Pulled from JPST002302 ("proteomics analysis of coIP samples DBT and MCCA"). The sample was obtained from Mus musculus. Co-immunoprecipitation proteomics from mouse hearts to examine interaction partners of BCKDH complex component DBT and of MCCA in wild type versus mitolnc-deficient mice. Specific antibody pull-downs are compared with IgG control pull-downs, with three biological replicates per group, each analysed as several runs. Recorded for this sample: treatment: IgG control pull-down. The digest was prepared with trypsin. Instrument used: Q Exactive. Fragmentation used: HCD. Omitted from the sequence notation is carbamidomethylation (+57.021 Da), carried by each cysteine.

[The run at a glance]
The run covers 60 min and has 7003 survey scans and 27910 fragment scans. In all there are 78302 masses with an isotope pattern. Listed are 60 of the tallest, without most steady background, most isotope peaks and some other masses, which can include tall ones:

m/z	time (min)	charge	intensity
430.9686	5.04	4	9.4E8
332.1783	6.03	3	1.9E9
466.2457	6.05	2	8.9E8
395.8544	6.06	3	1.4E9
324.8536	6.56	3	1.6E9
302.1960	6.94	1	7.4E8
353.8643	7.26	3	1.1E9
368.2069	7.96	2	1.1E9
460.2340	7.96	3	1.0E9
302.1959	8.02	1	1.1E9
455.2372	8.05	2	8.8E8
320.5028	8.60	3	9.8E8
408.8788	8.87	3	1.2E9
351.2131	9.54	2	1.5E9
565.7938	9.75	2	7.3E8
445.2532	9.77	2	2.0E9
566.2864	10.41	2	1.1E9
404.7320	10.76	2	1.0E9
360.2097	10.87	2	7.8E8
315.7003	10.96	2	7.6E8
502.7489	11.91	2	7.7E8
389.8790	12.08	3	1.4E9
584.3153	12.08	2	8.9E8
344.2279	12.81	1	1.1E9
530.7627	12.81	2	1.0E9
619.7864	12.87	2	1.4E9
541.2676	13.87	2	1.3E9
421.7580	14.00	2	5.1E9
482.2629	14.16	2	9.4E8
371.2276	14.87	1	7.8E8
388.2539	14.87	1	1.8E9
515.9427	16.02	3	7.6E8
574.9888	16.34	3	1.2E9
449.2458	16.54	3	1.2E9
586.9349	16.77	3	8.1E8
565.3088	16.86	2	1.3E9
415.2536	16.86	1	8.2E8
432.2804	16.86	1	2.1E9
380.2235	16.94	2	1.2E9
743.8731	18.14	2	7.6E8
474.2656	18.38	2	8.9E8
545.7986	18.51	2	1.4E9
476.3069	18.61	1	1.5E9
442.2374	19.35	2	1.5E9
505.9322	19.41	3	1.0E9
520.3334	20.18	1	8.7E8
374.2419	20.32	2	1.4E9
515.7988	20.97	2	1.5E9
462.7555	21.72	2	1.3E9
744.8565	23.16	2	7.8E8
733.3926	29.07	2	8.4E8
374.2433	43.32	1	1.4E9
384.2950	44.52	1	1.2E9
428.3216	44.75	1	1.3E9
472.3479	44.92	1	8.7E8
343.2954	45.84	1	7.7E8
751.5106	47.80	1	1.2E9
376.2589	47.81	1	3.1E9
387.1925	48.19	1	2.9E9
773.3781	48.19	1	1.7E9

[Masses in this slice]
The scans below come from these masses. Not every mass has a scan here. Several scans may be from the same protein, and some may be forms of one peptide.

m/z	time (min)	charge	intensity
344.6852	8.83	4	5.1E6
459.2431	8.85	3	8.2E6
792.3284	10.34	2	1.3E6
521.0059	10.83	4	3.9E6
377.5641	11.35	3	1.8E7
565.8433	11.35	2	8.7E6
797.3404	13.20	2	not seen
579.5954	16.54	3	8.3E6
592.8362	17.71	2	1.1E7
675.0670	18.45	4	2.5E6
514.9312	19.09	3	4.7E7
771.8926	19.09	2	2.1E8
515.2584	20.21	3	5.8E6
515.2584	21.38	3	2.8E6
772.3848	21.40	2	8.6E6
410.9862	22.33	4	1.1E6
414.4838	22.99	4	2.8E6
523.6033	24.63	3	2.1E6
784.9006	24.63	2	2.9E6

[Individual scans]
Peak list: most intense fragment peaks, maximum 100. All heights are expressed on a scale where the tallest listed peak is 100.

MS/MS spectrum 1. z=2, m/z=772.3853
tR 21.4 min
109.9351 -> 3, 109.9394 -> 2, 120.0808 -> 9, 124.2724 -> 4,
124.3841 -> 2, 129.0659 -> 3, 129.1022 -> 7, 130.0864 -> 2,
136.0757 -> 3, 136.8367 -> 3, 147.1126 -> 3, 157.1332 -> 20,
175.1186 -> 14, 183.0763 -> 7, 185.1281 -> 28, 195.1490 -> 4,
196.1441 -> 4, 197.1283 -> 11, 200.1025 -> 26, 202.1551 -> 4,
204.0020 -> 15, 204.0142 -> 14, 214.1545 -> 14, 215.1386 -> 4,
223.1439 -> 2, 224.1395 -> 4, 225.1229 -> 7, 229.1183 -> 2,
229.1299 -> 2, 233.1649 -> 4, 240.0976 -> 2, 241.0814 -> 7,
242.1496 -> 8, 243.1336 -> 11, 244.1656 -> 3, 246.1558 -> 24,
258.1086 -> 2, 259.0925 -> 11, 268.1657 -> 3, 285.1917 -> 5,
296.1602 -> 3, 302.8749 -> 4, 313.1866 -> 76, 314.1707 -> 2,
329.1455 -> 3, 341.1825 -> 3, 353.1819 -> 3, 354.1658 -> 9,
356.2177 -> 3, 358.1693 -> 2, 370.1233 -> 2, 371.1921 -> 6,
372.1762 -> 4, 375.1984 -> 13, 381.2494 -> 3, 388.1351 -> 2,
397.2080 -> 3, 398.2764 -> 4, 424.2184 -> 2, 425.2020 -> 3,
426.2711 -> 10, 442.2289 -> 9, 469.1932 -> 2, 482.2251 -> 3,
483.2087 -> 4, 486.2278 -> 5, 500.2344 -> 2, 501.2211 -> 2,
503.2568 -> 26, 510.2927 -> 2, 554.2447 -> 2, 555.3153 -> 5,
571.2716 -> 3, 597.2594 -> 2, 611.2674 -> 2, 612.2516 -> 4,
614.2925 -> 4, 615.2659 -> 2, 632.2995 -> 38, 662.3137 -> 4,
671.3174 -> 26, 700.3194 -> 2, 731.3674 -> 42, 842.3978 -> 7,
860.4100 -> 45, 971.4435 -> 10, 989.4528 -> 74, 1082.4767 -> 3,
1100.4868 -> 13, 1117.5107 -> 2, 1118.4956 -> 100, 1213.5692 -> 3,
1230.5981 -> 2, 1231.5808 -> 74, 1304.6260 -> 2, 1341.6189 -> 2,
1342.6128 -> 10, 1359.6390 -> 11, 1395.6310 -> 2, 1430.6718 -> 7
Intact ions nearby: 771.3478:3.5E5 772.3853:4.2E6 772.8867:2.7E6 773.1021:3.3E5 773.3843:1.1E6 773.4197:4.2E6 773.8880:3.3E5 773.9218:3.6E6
Candidates, best first:
  IAQLEEQ(+0.98)VEQEAR, near certain
Protein: Myosin-11 (Myh11, O08638)
Ion assignments: 157.1332 a2 | 175.1186 y1 | 185.1281 b2 | 200.1025 int. AQ | 214.1545 int. QL-CO | 215.1386 int. LE-CO | 225.1229 int. LE-H2O | 229.1183 int. Q(+0.98)V | 229.1299 y2-NH3 | 240.0976 int. EQ-H2O | 241.0814 int. EE-H2O | 242.1496 int. QL | 243.1336 int. LE | 246.1558 y2 | 258.1086 int. EQ | 259.0925 int. EE | 285.1917 a3 | 296.1602 b3-NH3 | 313.1866 b3 | 329.1455 int. QEA | 353.1819 int. QLE-H2O | 354.1658 int. LEE-H2O | 358.1693 y3-NH3 | 370.1233 int. EEQ(+0.98)-H2O | 371.1921 int. QLE | 372.1762 int. LEE | 375.1984 y3 | 388.1351 int. EEQ(+0.98) | 398.2764 a4 | 426.2711 b4 | 442.2289 int. AQLE | 486.2278 y4-NH3 | 500.2344 int. QLEE | 501.2211 int. LEEQ(+0.98) | 503.2568 y4 | 555.3153 b5 | 614.2925 y5-H2O | 632.2995 y5 | 671.3174 y11-H2O++ | 731.3674 y6 | 842.3978 y7-H2O | 860.4100 y7 | 971.4435 y8-H2O | 989.4528 y8 | 1100.4868 y9-H2O | 1118.4956 y9 | 1213.5692 y10-H2O | 1231.5808 y10 | 1341.6189 y11-H2O | 1342.6128 y11-NH3 | 1359.6390 y11 | 1430.6718 y12

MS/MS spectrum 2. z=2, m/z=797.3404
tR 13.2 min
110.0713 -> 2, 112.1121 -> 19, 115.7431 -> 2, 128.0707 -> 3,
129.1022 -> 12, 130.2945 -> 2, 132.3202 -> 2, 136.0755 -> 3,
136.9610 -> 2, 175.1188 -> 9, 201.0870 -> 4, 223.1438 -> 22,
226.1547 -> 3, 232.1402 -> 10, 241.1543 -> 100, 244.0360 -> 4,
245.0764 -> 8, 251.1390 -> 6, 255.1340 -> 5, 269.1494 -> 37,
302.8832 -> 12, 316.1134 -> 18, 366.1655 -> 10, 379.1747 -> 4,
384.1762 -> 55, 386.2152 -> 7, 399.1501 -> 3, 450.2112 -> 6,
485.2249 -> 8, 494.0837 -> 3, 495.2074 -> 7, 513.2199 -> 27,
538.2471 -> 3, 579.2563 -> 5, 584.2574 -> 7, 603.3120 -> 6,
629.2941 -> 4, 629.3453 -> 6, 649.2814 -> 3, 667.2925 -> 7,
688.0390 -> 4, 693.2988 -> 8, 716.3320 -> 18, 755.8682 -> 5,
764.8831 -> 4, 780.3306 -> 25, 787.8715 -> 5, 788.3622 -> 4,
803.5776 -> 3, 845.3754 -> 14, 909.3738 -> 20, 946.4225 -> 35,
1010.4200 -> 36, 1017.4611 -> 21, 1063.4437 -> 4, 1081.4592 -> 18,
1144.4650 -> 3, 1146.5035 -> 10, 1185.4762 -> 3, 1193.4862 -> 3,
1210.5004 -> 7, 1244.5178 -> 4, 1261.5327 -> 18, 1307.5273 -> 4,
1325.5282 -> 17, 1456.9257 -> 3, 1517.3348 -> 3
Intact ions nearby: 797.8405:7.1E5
Candidates, best first:
  (+26.02)-ELDEATESNEAM(+15.99)GR, very likely
Protein: Myosin-11 (Myh11, O08638)
Ion assignments: 128.0707 a1 | 175.1188 y1 | 201.0870 int. EA | 232.1402 y2 | 241.1543 a2 | 245.0764 int. DE | 251.1390 b2-H2O | 269.1494 b2 | 316.1134 int. DEA | 366.1655 b3-H2O | 379.1747 y3 | 384.1762 b3 | 386.2152 y4-CH4SO | 450.2112 y4 | 485.2249 a4 | 495.2074 b4-H2O | 513.2199 b4 | 579.2563 y5 | 584.2574 b5 | 667.2925 b6-H2O | 693.2988 y6 | 716.3320 y7-CH4SO | 780.3306 y7 | 845.3754 y8-CH4SO | 909.3738 y8 | 946.4225 y9-CH4SO | 1010.4200 y9 | 1017.4611 y10-CH4SO | 1063.4437 y10-H2O | 1081.4592 y10 | 1144.4650 b10 | 1146.5035 y11-CH4SO | 1210.5004 y11 | 1261.5327 y12-CH4SO | 1307.5273 y12-H2O | 1325.5282 y12

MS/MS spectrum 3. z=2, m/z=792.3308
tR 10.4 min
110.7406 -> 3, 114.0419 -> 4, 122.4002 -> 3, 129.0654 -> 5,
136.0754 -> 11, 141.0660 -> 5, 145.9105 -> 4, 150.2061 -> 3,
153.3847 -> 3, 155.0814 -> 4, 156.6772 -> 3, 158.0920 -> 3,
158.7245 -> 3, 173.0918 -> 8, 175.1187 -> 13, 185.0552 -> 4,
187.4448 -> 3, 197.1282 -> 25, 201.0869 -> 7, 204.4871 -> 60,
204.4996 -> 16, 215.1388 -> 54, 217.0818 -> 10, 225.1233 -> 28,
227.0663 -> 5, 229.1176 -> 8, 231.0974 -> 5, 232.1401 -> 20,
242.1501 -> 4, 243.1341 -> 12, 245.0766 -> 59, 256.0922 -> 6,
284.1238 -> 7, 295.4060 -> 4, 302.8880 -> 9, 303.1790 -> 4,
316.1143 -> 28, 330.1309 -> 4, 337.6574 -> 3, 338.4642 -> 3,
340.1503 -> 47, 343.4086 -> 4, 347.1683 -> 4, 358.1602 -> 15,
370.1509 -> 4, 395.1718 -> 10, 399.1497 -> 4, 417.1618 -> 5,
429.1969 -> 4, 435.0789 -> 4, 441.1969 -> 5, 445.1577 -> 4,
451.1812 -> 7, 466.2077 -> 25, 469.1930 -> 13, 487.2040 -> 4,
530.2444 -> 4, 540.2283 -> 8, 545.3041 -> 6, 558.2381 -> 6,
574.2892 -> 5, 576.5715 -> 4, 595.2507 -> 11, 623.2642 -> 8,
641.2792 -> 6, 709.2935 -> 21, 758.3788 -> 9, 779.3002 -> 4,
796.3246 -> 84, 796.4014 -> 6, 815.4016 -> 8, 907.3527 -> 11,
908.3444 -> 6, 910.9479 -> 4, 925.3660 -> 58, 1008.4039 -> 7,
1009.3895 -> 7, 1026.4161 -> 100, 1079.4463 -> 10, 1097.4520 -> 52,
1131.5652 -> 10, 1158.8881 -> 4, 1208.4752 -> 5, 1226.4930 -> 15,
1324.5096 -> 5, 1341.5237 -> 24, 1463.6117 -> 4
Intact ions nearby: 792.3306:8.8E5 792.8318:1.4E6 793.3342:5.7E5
Candidates, best first:
  ELDEATESNEAM(+31.99)GR, very likely
Protein: Myosin-11 (Myh11, O08638)
Ion assignments: 155.0814 int. AT-H2O | 158.0920 y1-NH3 | 173.0918 int. AT | 175.1187 y1 | 201.0869 int. EA | 215.1388 a2 | 217.0818 int. ES | 225.1233 b2-H2O | 227.0663 int. DE-H2O | 229.1176 int. LD | 231.0974 int. TE | 232.1401 y2 | 243.1341 b2 | 245.0766 int. DE | 316.1143 int. DEA | 340.1503 b3-H2O | 358.1602 b3 | 395.1718 y3 | 417.1618 int. DEAT | 429.1969 int. LDEA | 466.2077 y4 | 469.1930 b4-H2O | 487.2040 b4 | 530.2444 a5 | 540.2283 b5-H2O | 558.2381 b5 | 595.2507 y5 | 641.2792 b6-H2O | 709.2935 y6 | 779.3002 y7-NH3 | 796.3246 y7 | 907.3527 y8-H2O | 908.3444 y8-NH3 | 925.3660 y8 | 1008.4039 y9-H2O | 1009.3895 y9-NH3 | 1026.4161 y9 | 1079.4463 y10-H2O | 1097.4520 y10 | 1208.4752 y11-H2O | 1226.4930 y11 | 1341.5237 y12

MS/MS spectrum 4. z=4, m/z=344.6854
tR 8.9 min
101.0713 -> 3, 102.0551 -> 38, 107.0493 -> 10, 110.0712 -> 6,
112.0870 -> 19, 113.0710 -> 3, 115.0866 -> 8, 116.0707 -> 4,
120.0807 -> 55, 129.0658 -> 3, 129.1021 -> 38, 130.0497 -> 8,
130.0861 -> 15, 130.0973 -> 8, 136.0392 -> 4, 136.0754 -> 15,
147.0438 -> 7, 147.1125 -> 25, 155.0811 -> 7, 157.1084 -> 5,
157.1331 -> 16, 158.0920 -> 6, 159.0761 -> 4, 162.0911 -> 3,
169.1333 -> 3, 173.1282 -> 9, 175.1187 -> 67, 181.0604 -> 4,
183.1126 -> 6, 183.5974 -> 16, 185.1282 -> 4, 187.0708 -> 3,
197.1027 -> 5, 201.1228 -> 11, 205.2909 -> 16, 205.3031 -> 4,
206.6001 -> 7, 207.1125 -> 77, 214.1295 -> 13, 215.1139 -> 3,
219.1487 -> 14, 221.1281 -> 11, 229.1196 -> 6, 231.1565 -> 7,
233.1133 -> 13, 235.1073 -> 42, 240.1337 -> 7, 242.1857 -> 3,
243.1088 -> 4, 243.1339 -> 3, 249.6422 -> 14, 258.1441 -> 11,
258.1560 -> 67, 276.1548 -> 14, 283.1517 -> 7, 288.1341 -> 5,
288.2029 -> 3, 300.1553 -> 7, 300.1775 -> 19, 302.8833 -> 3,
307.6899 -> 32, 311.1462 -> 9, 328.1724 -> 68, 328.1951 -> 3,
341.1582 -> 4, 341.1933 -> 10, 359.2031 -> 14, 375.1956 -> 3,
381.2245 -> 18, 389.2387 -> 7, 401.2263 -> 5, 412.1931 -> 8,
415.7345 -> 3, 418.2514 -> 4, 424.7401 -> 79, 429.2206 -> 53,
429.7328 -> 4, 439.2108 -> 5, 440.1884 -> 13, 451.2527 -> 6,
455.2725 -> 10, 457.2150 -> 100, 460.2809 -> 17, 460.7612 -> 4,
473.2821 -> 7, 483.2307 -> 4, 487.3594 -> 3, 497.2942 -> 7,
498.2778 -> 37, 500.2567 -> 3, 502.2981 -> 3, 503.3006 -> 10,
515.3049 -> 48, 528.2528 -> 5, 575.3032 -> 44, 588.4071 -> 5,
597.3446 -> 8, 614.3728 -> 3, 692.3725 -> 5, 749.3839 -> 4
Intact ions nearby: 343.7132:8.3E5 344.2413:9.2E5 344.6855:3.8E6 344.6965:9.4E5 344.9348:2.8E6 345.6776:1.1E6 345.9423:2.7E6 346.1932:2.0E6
Candidates, best first:
  RGNEASFVPSRR, near certain
Protein: Myosin-11 (Myh11, O08638)
Ion assignments: 102.0551 imm E | 112.0870 imm R-NH3 | 120.0807 imm F | 157.1084 y1-H2O | 158.0920 y1-NH3 | 159.0761 int. AS | 175.1187 y1 | 197.1027 b2-NH3 | 207.1125 int. SF-CO | 214.1295 b2 | 235.1073 int. SF | 249.6422 y4-NH3++ | 258.1560 y4++ | 300.1775 a3 | 307.6899 y5++ | 311.1462 b3-NH3 | 328.1724 b3 | 341.1933 int. PSR | 381.2245 y6++ | 401.2263 y3-NH3 | 415.7345 y7-H2O++ | 418.2514 y3 | 424.7401 y7++ | 429.2206 a4 | 440.1884 b4-NH3 | 451.2527 y8-H2O++ | 457.2150 b4 | 497.2942 y4-H2O | 498.2778 y4-NH3 | 500.2567 a5 | 515.3049 y4 | 528.2528 b5 | 597.3446 y5-NH3 | 614.3728 y5

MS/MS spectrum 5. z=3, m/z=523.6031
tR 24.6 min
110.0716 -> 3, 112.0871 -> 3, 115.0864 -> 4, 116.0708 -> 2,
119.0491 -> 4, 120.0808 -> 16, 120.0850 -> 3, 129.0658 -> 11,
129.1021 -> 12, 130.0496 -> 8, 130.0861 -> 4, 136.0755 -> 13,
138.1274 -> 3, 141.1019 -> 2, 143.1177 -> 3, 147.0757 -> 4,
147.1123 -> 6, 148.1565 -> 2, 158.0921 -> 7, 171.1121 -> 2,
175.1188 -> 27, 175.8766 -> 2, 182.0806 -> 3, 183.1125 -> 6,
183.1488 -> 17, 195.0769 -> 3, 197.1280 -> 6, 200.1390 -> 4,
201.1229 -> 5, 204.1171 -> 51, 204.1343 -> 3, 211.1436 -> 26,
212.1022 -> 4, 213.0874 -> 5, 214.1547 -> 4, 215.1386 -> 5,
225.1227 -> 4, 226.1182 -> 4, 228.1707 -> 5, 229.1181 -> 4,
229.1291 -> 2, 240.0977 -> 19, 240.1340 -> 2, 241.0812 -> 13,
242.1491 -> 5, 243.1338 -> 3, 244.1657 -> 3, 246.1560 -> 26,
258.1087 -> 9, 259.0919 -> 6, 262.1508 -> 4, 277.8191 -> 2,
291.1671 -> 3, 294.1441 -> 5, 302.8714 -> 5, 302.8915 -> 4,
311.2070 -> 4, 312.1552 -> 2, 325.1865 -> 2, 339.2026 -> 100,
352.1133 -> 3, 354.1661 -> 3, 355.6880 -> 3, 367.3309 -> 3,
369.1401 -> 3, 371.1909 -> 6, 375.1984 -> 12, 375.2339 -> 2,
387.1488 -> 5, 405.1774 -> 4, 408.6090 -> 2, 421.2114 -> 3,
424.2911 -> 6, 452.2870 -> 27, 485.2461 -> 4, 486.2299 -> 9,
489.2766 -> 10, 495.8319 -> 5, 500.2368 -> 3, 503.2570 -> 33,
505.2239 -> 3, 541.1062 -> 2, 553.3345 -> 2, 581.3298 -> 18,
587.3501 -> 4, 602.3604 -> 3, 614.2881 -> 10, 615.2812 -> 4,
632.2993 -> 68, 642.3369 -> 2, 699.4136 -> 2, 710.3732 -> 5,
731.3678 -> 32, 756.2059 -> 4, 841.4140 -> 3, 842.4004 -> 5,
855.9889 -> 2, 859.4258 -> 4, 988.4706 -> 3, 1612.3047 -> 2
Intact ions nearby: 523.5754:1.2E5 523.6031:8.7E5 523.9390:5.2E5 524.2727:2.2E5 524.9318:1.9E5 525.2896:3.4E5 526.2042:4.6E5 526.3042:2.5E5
Relative to scan 1, this peptide measures about 25.03 Da heavier. Shared peaks include that scan's y1, y2, y3, y4, y5 and y6.
Candidates, best first:
  (+26.02)-IAQLEEQVEQEAR, very likely
Protein: Myosin-11 (Myh11, O08638)
Ion assignments: 112.0871 imm R-NH3 | 158.0921 y1-NH3 | 175.1188 y1 | 183.1488 a2 | 201.1229 int. VE-CO | 211.1436 b2 | 214.1547 int. QL-CO | 215.1386 int. LE-CO | 225.1227 int. LE-H2O | 229.1181 int. VE | 229.1291 y2-NH3 | 240.0977 int. EQ-H2O | 241.0812 int. EE-H2O | 242.1491 int. QL | 243.1338 int. LE | 246.1560 y2 | 258.1087 int. EQ | 259.0919 int. EE | 311.2070 a3 | 339.2026 b3 | 369.1401 int. EEQ-H2O | 371.1909 int. QLE | 375.1984 y3 | 387.1488 int. EEQ | 421.2114 y7-H2O++ | 424.2911 a4 | 452.2870 b4 | 485.2461 y4-H2O | 486.2299 y4-NH3 | 500.2368 int. QLEE | 503.2570 y4 | 553.3345 a5 | 581.3298 b5 | 614.2881 y5-H2O | 632.2993 y5 | 710.3732 b6 | 731.3678 y6 | 841.4140 y7-H2O | 842.4004 y7-NH3 | 859.4258 y7 | 988.4706 y8

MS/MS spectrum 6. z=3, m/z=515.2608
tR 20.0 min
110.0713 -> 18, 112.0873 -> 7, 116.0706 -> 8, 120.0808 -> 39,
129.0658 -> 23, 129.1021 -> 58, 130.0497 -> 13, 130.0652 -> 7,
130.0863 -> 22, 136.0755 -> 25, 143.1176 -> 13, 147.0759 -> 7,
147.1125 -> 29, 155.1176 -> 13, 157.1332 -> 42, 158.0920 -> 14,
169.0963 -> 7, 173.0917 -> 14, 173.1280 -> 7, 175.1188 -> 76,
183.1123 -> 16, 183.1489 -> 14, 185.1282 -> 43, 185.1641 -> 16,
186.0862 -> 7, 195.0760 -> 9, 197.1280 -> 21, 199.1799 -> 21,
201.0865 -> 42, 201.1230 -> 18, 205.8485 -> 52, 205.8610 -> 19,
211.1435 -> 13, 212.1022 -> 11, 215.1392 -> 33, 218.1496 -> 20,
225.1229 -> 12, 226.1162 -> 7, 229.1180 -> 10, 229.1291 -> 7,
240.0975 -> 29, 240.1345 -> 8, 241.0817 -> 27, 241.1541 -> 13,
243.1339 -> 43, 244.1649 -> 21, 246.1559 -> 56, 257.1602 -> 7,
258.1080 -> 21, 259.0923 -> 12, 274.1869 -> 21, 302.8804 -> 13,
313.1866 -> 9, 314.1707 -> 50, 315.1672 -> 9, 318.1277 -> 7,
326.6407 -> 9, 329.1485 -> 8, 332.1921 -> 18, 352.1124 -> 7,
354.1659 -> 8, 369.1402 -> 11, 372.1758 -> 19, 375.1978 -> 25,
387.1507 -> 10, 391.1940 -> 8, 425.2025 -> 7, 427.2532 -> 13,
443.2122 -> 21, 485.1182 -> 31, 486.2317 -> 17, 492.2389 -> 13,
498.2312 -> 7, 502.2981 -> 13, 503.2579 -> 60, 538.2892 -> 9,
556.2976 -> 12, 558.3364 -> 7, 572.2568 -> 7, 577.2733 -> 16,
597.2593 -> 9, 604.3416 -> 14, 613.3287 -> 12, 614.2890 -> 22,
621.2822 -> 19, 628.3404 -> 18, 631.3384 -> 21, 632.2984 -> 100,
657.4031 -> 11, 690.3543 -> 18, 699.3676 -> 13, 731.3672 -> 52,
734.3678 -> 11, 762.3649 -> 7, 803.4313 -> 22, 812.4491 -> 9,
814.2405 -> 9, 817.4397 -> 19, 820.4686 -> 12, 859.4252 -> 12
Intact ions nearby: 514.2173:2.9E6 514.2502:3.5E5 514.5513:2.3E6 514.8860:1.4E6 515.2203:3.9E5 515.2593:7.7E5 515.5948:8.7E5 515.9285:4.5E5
The same neutral mass as scan 1, in a different charge state. A modification may sit on another residue here, which would move the fragments between the two sites. Shared peaks include scan 1's b2, y1, y2, y3, y4, y5 and y6.
Candidates, best first:
  IAQ(+0.98)LEEQVEQEAR, near certain
Protein: Myosin-11 (Myh11, O08638)
Ion assignments: 112.0873 imm R-NH3 | 157.1332 a2 | 158.0920 y1-NH3 | 175.1188 y1 | 185.1282 b2 | 229.1291 y2-NH3 | 246.1559 y2 | 314.1707 b3 | 354.1659 int. Q(+0.98)LE-H2O | 369.1402 int. EEQ-H2O | 372.1758 int. Q(+0.98)LE | 375.1978 y3 | 387.1507 int. EEQ | 427.2532 b4 | 443.2122 int. AQ(+0.98)LE | 486.2317 y4-NH3 | 503.2579 y4 | 538.2892 b5-H2O | 556.2976 b5 | 614.2890 y5-H2O | 632.2984 y5 | 731.3672 y6 | 859.4252 y7

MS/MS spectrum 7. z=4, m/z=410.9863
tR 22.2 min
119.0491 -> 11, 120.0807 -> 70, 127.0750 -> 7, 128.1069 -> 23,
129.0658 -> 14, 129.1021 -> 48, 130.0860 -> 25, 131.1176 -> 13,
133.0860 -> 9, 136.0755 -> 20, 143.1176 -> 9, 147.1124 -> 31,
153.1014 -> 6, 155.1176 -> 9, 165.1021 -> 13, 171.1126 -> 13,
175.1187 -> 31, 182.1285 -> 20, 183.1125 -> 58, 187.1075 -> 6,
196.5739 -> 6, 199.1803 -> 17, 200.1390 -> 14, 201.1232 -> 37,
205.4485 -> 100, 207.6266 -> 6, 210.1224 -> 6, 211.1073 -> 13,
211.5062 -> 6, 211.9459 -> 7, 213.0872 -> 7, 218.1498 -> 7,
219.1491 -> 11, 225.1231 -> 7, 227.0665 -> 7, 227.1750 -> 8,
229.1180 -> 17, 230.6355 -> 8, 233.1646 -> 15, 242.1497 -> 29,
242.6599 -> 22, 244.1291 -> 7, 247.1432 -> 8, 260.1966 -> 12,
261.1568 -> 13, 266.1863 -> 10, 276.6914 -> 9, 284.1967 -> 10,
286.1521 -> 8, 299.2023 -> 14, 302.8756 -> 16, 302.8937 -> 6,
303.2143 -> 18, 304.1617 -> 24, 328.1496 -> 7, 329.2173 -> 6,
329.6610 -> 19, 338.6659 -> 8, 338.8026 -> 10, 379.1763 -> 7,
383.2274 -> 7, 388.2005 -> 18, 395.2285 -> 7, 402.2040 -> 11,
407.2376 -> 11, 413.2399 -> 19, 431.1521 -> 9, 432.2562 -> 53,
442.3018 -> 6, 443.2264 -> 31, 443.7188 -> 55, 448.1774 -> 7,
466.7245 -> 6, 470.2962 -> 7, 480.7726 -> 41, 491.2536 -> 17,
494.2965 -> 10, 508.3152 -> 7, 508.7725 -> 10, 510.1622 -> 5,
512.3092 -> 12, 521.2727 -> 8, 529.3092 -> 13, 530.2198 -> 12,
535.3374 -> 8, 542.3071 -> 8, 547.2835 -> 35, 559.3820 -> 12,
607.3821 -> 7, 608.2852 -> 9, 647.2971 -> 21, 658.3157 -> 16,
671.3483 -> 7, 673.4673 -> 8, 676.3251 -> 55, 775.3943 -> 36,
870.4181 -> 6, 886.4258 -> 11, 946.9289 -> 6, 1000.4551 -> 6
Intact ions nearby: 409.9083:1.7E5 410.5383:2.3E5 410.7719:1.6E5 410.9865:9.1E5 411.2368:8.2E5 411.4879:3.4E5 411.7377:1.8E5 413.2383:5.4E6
Candidates, best first:
  (+42.01)-LKEVLLQVEDERK, toss-up
  LK(+42.01)EVLLQVEDERK, toss-up
Positional isomers that this scan does not fully resolve.
Protein: Myosin-11 (Myh11, O08638)
Ion assignments for the leading candidate: 128.1069 a1 | 129.1021 y1-H2O | 130.0860 y1-NH3 | 147.1124 y1 | 207.6266 y3-H2O++ | 266.1863 b2-H2O | 284.1967 b2 | 303.2143 y2 | 329.6610 y5-H2O++ | 338.6659 y5++ | 388.2005 y6++ | 395.2285 b3-H2O | 413.2399 b3 | 432.2562 y3 | 443.2264 y7-H2O++ | 443.7188 y7-NH3++ | 470.2962 int. KEVL | 494.2965 b4-H2O | 508.7725 y8++ | 512.3092 b4 | 530.2198 int. EDER | 547.2835 y4 | 607.3821 b5-H2O | 658.3157 y5-H2O | 676.3251 y5 | 775.3943 y6 | 886.4258 y7-NH3

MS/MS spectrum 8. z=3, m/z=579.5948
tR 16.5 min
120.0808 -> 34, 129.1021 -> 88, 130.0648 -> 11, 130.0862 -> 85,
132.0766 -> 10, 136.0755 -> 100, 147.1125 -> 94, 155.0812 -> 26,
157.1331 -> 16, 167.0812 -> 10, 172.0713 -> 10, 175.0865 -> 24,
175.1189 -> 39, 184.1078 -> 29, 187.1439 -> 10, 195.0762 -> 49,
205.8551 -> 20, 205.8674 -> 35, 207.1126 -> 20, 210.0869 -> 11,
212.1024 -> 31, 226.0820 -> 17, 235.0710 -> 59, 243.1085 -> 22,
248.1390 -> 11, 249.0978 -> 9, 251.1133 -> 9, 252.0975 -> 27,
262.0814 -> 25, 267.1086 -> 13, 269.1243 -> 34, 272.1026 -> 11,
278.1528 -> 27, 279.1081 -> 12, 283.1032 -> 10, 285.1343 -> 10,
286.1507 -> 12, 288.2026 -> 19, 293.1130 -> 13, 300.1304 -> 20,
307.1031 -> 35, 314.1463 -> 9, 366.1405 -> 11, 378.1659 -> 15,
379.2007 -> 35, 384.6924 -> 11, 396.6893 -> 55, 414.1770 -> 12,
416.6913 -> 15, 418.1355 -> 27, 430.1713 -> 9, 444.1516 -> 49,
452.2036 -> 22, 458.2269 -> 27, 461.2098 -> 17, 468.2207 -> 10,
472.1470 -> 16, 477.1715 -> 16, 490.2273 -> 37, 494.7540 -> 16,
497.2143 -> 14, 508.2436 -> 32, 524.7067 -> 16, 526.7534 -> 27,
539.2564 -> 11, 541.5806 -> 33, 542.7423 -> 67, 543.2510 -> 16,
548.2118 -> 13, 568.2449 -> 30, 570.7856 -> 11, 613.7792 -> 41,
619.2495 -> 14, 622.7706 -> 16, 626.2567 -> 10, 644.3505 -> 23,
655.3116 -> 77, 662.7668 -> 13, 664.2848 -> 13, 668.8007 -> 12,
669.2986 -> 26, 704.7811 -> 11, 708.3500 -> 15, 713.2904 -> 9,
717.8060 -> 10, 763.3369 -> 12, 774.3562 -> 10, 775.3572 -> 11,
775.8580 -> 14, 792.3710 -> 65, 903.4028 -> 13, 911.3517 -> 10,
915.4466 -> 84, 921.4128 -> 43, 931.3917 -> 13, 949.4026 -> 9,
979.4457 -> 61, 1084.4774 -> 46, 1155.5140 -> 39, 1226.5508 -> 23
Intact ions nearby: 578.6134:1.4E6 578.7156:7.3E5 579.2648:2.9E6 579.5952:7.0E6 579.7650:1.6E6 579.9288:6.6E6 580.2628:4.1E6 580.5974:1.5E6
Candidates, best first:
  NPGNQAAYEHFETMK, near certain
Protein: Vinculin (Vcl, Q64727)
Ion assignments: 120.0808 imm F | 129.1021 y1-H2O | 130.0862 y1-NH3 | 136.0755 imm Y | 147.1125 y1 | 155.0812 int. PG | 172.0713 int. GN | 184.1078 a2 | 195.0762 b2-NH3 | 212.1024 b2 | 243.1085 int. NQ | 249.0978 int. EH-H2O | 251.1133 b3-H2O | 252.0975 b3-NH3 | 267.1086 int. EH | 269.1243 b3 | 278.1528 y2 | 285.1343 int. HF | 293.1130 int. YE | 300.1304 int. GNQ | 314.1463 int. NQA | 366.1405 b4-NH3 | 378.1659 int. FET | 379.2007 y3 | 396.6893 y6++ | 414.1770 int. EHF | 430.1713 int. YEH | 452.2036 y7-H2O++ | 461.2098 y7++ | 468.2207 int. PGNQA | 508.2436 y4 | 539.2564 int. PGNQAA | 541.5806 y14+++ | 542.7423 y8++ | 613.7792 y10++ | 655.3116 y5 | 668.8007 y11-H2O++ | 669.2986 y11-NH3++ | 763.3369 y13++ | 774.3562 y6-H2O | 792.3710 y6 | 903.4028 y7-H2O | 921.4128 y7 | 1084.4774 y8 | 1155.5140 y9 | 1226.5508 y10

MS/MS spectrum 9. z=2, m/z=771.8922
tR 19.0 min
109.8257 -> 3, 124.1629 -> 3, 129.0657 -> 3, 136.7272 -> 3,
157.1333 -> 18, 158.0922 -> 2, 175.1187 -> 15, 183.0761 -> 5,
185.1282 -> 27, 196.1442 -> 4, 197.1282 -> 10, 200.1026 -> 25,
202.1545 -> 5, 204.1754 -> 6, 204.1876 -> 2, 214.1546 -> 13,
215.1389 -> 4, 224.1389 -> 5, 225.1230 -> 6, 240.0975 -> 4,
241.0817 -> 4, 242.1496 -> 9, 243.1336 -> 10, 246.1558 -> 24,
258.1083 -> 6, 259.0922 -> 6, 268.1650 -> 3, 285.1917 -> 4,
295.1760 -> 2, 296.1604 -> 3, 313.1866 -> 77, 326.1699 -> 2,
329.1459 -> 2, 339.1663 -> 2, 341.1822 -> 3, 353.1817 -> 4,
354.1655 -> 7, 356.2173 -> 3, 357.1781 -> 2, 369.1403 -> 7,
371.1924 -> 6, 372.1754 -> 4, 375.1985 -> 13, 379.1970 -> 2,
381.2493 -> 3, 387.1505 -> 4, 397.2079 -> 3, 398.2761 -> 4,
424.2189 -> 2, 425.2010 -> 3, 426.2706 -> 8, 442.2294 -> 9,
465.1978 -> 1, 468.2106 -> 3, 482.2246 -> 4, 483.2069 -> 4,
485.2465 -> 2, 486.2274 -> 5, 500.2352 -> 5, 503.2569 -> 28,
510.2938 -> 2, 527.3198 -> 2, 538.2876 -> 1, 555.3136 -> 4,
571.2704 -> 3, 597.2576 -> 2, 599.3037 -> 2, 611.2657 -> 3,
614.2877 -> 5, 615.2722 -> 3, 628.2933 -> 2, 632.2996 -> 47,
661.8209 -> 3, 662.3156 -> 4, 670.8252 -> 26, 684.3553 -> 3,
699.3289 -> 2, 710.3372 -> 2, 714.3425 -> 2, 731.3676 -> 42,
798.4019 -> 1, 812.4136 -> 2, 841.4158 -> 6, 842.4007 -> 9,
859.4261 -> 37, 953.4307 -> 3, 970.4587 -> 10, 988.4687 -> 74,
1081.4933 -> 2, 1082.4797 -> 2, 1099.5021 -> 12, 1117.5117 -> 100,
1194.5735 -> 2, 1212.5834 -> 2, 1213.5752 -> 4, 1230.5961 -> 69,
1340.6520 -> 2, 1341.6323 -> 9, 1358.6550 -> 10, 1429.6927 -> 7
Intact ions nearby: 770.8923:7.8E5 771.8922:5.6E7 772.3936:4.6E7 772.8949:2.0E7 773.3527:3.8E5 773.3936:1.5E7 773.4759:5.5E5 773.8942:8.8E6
Compared with scan 1, the neutral mass is about 0.99 Da lighter. The peaks in common include scan 1's b4, b5, y1, y2, y3, y4, y5 and y6. Moved by the same mass: scan 1's y7 to 859.4261, y8 to 988.4687, y9 to 1117.5117, y10 to 1230.5961, y11 to 1358.6550.
Candidates, best first:
  IAQLEEQVEQEAR, near certain
Protein: Myosin-11 (Myh11, O08638)
Ion assignments: 157.1333 a2 | 158.0922 y1-NH3 | 175.1187 y1 | 185.1282 b2 | 200.1026 int. AQ | 214.1546 int. QL-CO | 215.1389 int. LE-CO | 225.1230 int. LE-H2O | 240.0975 int. EQ-H2O | 241.0817 int. EE-H2O | 242.1496 int. QL | 243.1336 int. LE | 246.1558 y2 | 258.1083 int. EQ | 259.0922 int. EE | 285.1917 a3 | 295.1760 b3-H2O | 296.1604 b3-NH3 | 313.1866 b3 | 329.1459 int. QEA | 353.1817 int. QLE-H2O | 354.1655 int. LEE-H2O | 357.1781 y6-H2O++ | 369.1403 int. EEQ-H2O | 371.1924 int. QLE | 372.1754 int. LEE | 375.1985 y3 | 387.1505 int. EEQ | 398.2761 a4 | 426.2706 b4 | 442.2294 int. AQLE | 485.2465 y4-H2O | 486.2274 y4-NH3 | 500.2352 int. QLEE | 503.2569 y4 | 527.3198 a5 | 538.2876 b5-NH3 | 555.3136 b5 | 614.2877 y5-H2O | 615.2722 y5-NH3 | 632.2996 y5 | 670.8252 y11-H2O++ | 684.3553 b6 | 714.3425 y6-NH3 | 731.3676 y6 | 812.4136 b7 | 841.4158 y7-H2O | 842.4007 y7-NH3 | 859.4261 y7 | 970.4587 y8-H2O | 988.4687 y8 | 1099.5021 y9-H2O | 1117.5117 y9 | 1212.5834 y10-H2O | 1213.5752 y10-NH3 | 1230.5961 y10 | 1340.6520 y11-H2O | 1341.6323 y11-NH3 | 1358.6550 y11 | 1429.6927 y12

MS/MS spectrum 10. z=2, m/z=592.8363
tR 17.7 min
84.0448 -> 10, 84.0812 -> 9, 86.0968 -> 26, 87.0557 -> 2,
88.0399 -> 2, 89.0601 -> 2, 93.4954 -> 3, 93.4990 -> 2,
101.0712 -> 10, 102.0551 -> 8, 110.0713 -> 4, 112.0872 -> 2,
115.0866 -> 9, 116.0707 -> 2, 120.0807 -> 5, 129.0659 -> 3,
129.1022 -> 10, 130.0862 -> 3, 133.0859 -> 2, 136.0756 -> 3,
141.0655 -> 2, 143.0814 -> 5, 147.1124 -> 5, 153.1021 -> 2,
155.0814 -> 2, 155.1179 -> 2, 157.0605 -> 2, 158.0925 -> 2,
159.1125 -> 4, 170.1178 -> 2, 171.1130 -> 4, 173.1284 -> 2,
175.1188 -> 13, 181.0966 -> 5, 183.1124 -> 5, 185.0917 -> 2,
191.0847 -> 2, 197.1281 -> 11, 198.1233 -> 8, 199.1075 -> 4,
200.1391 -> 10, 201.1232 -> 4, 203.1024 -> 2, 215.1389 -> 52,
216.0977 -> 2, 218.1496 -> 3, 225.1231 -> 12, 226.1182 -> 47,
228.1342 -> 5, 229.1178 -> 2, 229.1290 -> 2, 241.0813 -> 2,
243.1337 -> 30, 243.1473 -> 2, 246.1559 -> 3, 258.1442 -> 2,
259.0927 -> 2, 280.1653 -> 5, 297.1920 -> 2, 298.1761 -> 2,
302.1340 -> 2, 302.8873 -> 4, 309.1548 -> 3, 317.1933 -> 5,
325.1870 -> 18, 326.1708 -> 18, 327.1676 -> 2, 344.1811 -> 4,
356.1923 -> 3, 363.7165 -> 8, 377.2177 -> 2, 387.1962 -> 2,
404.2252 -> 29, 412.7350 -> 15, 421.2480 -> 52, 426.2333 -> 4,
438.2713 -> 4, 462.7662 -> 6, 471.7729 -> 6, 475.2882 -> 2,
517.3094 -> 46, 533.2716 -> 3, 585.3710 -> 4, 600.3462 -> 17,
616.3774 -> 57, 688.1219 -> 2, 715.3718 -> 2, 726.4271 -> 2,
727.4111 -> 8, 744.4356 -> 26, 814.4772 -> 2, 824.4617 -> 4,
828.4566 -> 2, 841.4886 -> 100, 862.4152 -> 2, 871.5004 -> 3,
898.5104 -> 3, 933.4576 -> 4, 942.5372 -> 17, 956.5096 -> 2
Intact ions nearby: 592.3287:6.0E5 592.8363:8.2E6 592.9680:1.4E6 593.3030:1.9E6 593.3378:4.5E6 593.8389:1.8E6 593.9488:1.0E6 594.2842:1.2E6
Candidates, best first:
  ELTPQVISAAR, near certain
Protein: Vinculin (Vcl, Q64727)
Ion assignments: 84.0448 imm E-H2O | 86.0968 imm L/I | 101.0712 imm Q | 102.0551 a1 | 112.0872 imm R-NH3 | 115.0866 int. AA-CO | 143.0814 int. AA | 158.0925 y1-NH3 | 171.1130 int. TP-CO | 173.1284 int. IS-CO | 175.1188 y1 | 181.0966 int. TP-H2O | 183.1124 int. IS-H2O | 198.1233 int. PQ-CO | 199.1075 int. TP | 200.1391 int. QV-CO | 201.1232 int. IS | 215.1389 a2 | 225.1231 b2-H2O | 226.1182 int. PQ | 228.1342 int. QV | 229.1290 y2-NH3 | 243.1337 b2 | 246.1559 y2 | 309.1548 int. TPQ-H2O | 317.1933 y3 | 325.1870 int. PQV | 326.1708 b3-H2O | 327.1676 int. TPQ | 344.1811 b3 | 363.7165 y7-H2O++ | 387.1962 y4-NH3 | 404.2252 y4 | 412.7350 y8-NH3++ | 421.2480 y8++ | 426.2333 int. TPQV | 438.2713 int. PQVI | 462.7662 y9-H2O++ | 471.7729 y9++ | 517.3094 y5 | 616.3774 y6 | 726.4271 y7-H2O | 727.4111 y7-NH3 | 744.4356 y7 | 824.4617 y8-NH3 | 841.4886 y8 | 942.5372 y9
Apparently also in the isolation window: VSDLTTNLAEEEEKAK (3+, m/z 592.97): 147.1124 y1 | 218.1496 y2 | 302.1340 b3 | 475.2882 y4 | 862.4152 y7 | 933.4576 y8

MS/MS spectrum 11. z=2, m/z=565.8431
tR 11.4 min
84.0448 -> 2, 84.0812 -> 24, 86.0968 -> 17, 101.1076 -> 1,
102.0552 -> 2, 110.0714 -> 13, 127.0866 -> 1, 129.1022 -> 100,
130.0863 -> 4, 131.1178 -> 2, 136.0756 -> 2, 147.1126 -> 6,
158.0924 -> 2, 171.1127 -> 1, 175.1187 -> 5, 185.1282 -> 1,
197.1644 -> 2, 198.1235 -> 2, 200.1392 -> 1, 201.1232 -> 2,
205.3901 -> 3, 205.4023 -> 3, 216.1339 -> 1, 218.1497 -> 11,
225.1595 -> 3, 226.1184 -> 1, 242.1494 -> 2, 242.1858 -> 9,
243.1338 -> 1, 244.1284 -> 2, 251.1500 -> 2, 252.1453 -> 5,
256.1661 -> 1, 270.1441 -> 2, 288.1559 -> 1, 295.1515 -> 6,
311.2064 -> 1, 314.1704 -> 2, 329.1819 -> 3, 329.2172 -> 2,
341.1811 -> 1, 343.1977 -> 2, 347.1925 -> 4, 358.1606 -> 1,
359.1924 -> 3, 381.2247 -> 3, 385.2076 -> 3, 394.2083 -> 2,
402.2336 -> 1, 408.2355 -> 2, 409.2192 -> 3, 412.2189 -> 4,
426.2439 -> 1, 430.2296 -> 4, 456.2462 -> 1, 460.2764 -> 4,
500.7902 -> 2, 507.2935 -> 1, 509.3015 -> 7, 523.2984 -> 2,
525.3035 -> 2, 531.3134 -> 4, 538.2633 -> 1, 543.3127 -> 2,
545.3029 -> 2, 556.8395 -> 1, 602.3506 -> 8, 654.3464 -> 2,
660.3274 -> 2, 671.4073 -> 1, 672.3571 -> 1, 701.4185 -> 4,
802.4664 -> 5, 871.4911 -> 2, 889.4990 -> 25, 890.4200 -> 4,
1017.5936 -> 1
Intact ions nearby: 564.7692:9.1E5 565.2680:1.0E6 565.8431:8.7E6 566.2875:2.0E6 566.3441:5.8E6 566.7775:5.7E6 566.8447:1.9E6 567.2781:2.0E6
Candidates, best first:
  LKSTVAALEAK, near certain
Protein: Myosin-11 (Myh11, O08638)
Ion assignments: 84.0448 imm E-H2O | 84.0812 imm K-NH3 | 86.0968 imm L/I | 101.1076 imm K | 102.0552 imm E | 129.1022 y1-H2O | 130.0863 y1-NH3 | 147.1126 y1 | 200.1392 y2-H2O | 201.1232 y2-NH3 | 218.1497 y2 | 225.1595 b2-NH3 | 242.1494 int. VAA | 242.1858 b2 | 256.1661 b5-H2O++ | 270.1441 int. STV-H2O | 288.1559 int. STV | 311.2064 b3-H2O | 314.1704 int. ALE | 329.1819 y3-H2O | 329.2172 b3 | 343.1977 int. TVAA | 347.1925 y3 | 359.1924 int. STVA | 385.2076 int. AALE | 460.2764 y4 | 500.7902 y10-NH3++ | 509.3015 y10++ | 531.3134 y5 | 556.8395 parent-H2O++ | 602.3506 y6 | 671.4073 b7 | 701.4185 y7 | 802.4664 y8 | 871.4911 y9-H2O | 889.4990 y9 | 1017.5936 y10

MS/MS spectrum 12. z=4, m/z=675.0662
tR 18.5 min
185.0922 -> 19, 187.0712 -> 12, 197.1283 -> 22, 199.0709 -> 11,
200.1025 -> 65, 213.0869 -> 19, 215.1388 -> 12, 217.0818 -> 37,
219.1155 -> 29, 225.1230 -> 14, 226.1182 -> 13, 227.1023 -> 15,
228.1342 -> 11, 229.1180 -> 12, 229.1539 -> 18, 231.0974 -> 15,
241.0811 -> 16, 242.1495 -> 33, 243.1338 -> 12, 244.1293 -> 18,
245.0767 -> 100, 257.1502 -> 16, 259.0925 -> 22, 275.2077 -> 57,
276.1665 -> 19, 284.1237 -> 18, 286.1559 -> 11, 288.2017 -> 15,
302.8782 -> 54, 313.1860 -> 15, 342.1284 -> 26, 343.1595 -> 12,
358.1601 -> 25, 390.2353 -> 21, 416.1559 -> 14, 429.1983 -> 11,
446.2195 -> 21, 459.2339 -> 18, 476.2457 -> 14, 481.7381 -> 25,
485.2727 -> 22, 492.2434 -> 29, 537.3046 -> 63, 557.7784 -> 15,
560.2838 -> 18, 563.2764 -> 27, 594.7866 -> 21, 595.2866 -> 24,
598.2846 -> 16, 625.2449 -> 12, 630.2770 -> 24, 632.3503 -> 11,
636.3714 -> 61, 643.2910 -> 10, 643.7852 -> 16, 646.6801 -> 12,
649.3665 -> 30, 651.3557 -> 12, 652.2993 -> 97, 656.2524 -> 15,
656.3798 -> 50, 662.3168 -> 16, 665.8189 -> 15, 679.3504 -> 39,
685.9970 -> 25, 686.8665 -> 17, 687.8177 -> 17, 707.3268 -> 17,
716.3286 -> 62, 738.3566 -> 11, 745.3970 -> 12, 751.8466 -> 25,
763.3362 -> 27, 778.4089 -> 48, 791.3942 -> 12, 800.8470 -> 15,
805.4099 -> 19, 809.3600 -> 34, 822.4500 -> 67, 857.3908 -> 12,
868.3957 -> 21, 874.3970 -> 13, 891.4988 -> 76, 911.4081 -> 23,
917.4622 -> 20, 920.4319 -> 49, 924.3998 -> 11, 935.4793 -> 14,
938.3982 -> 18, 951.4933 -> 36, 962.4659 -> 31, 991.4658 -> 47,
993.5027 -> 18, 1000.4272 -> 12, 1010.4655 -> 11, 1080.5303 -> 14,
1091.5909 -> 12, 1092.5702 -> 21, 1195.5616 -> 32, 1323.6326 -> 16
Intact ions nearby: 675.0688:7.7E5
Candidates, best first:
  KASTGPHPDAPEDAGADEEWVFDKK, near certain
Protein: a variant or close relative of Myosin-binding protein C, cardiac-type (Mybpc3, O70468)
Ion assignments: 200.1025 int. AGA | 275.2077 y2 | 284.1237 int. PDA | 342.1284 int. PED | 343.1595 int. STGP | 390.2353 y3 | 446.2195 b9++ | 476.2457 y7++ | 481.7381 b10++ | 537.3046 y4 | 594.7866 b12++ | 595.2866 b12++ isotope | 598.2846 y9++ | 625.2449 int. PDAPED | 636.3714 y5 | 643.2910 b13-H2O++ | 643.7852 b13-NH3++ | 651.3557 a7 | 652.2993 b13++ | 662.3168 y11++ | 679.3504 b7 | 687.8177 b14++ | 707.3268 b15-H2O++ | 716.3286 b15++ | 751.8466 b16++ | 800.8470 b17-NH3++ | 809.3600 b17++ | 822.4500 y6 | 868.3957 y15++ | 874.3970 b9-NH3 | 938.3982 b19++ | 951.4933 y7 | 962.4659 b10 | 1080.5303 y8 | 1195.5616 y9 | 1323.6326 y11
Apparently also in the isolation window: DELADEIANSSGK (2+, m/z 674.82): 245.0767 b2 | 358.1601 b3 | 429.1983 b4 | 492.2434 y5 | 563.2764 y6 | 805.4099 y8 | 857.3908 b8 | 920.4319 y9 | 991.4658 y10

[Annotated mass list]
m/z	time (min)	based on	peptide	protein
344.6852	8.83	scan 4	RGNEASFVPSRR	Myh11
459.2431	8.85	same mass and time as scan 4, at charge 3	RGNEASFVPSRR	Myh11
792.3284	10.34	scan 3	ELDEATESNEAM(+31.99)GR	Myh11
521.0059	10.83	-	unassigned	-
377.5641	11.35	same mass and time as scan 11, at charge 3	LKSTVAALEAK	Myh11
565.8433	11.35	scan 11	LKSTVAALEAK	Myh11
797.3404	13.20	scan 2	(+26.02)-ELDEATESNEAM(+15.99)GR	Myh11
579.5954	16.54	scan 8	NPGNQAAYEHFETMK	Vcl
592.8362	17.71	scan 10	ELTPQVISAAR	Vcl
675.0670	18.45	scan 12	KASTGPHPDAPEDAGADEEWVFDKK	a variant or close relative of Mybpc3
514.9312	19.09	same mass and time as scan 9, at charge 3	IAQLEEQVEQEAR	Myh11
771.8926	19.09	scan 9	IAQLEEQVEQEAR	Myh11
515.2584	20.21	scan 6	IAQ(+0.98)LEEQVEQEAR	Myh11
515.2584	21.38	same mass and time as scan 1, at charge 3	IAQLEEQ(+0.98)VEQEAR	Myh11
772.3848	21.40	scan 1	IAQLEEQ(+0.98)VEQEAR	Myh11
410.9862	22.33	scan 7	(+42.01)-LKEVLLQVEDERK (site uncertain)	Myh11
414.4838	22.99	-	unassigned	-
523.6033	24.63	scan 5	(+26.02)-IAQLEEQVEQEAR	Myh11
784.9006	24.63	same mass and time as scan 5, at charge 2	(+26.02)-IAQLEEQVEQEAR	Myh11

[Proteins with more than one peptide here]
- Scans 1, 2, 3, 4, 5, 6, 7, 9 and 11: 5 peptides of Myosin-11 (Myh11, O08638). These scans cover residues 1812-1835, 1851-1863, 1906-1919 and 1930-1941 of its 1972 residues.
- Scans 8 and 10: 2 peptides of Vinculin (Vcl, Q64727). These scans cover residues 670-680 and 685-699 of its 1066 residues.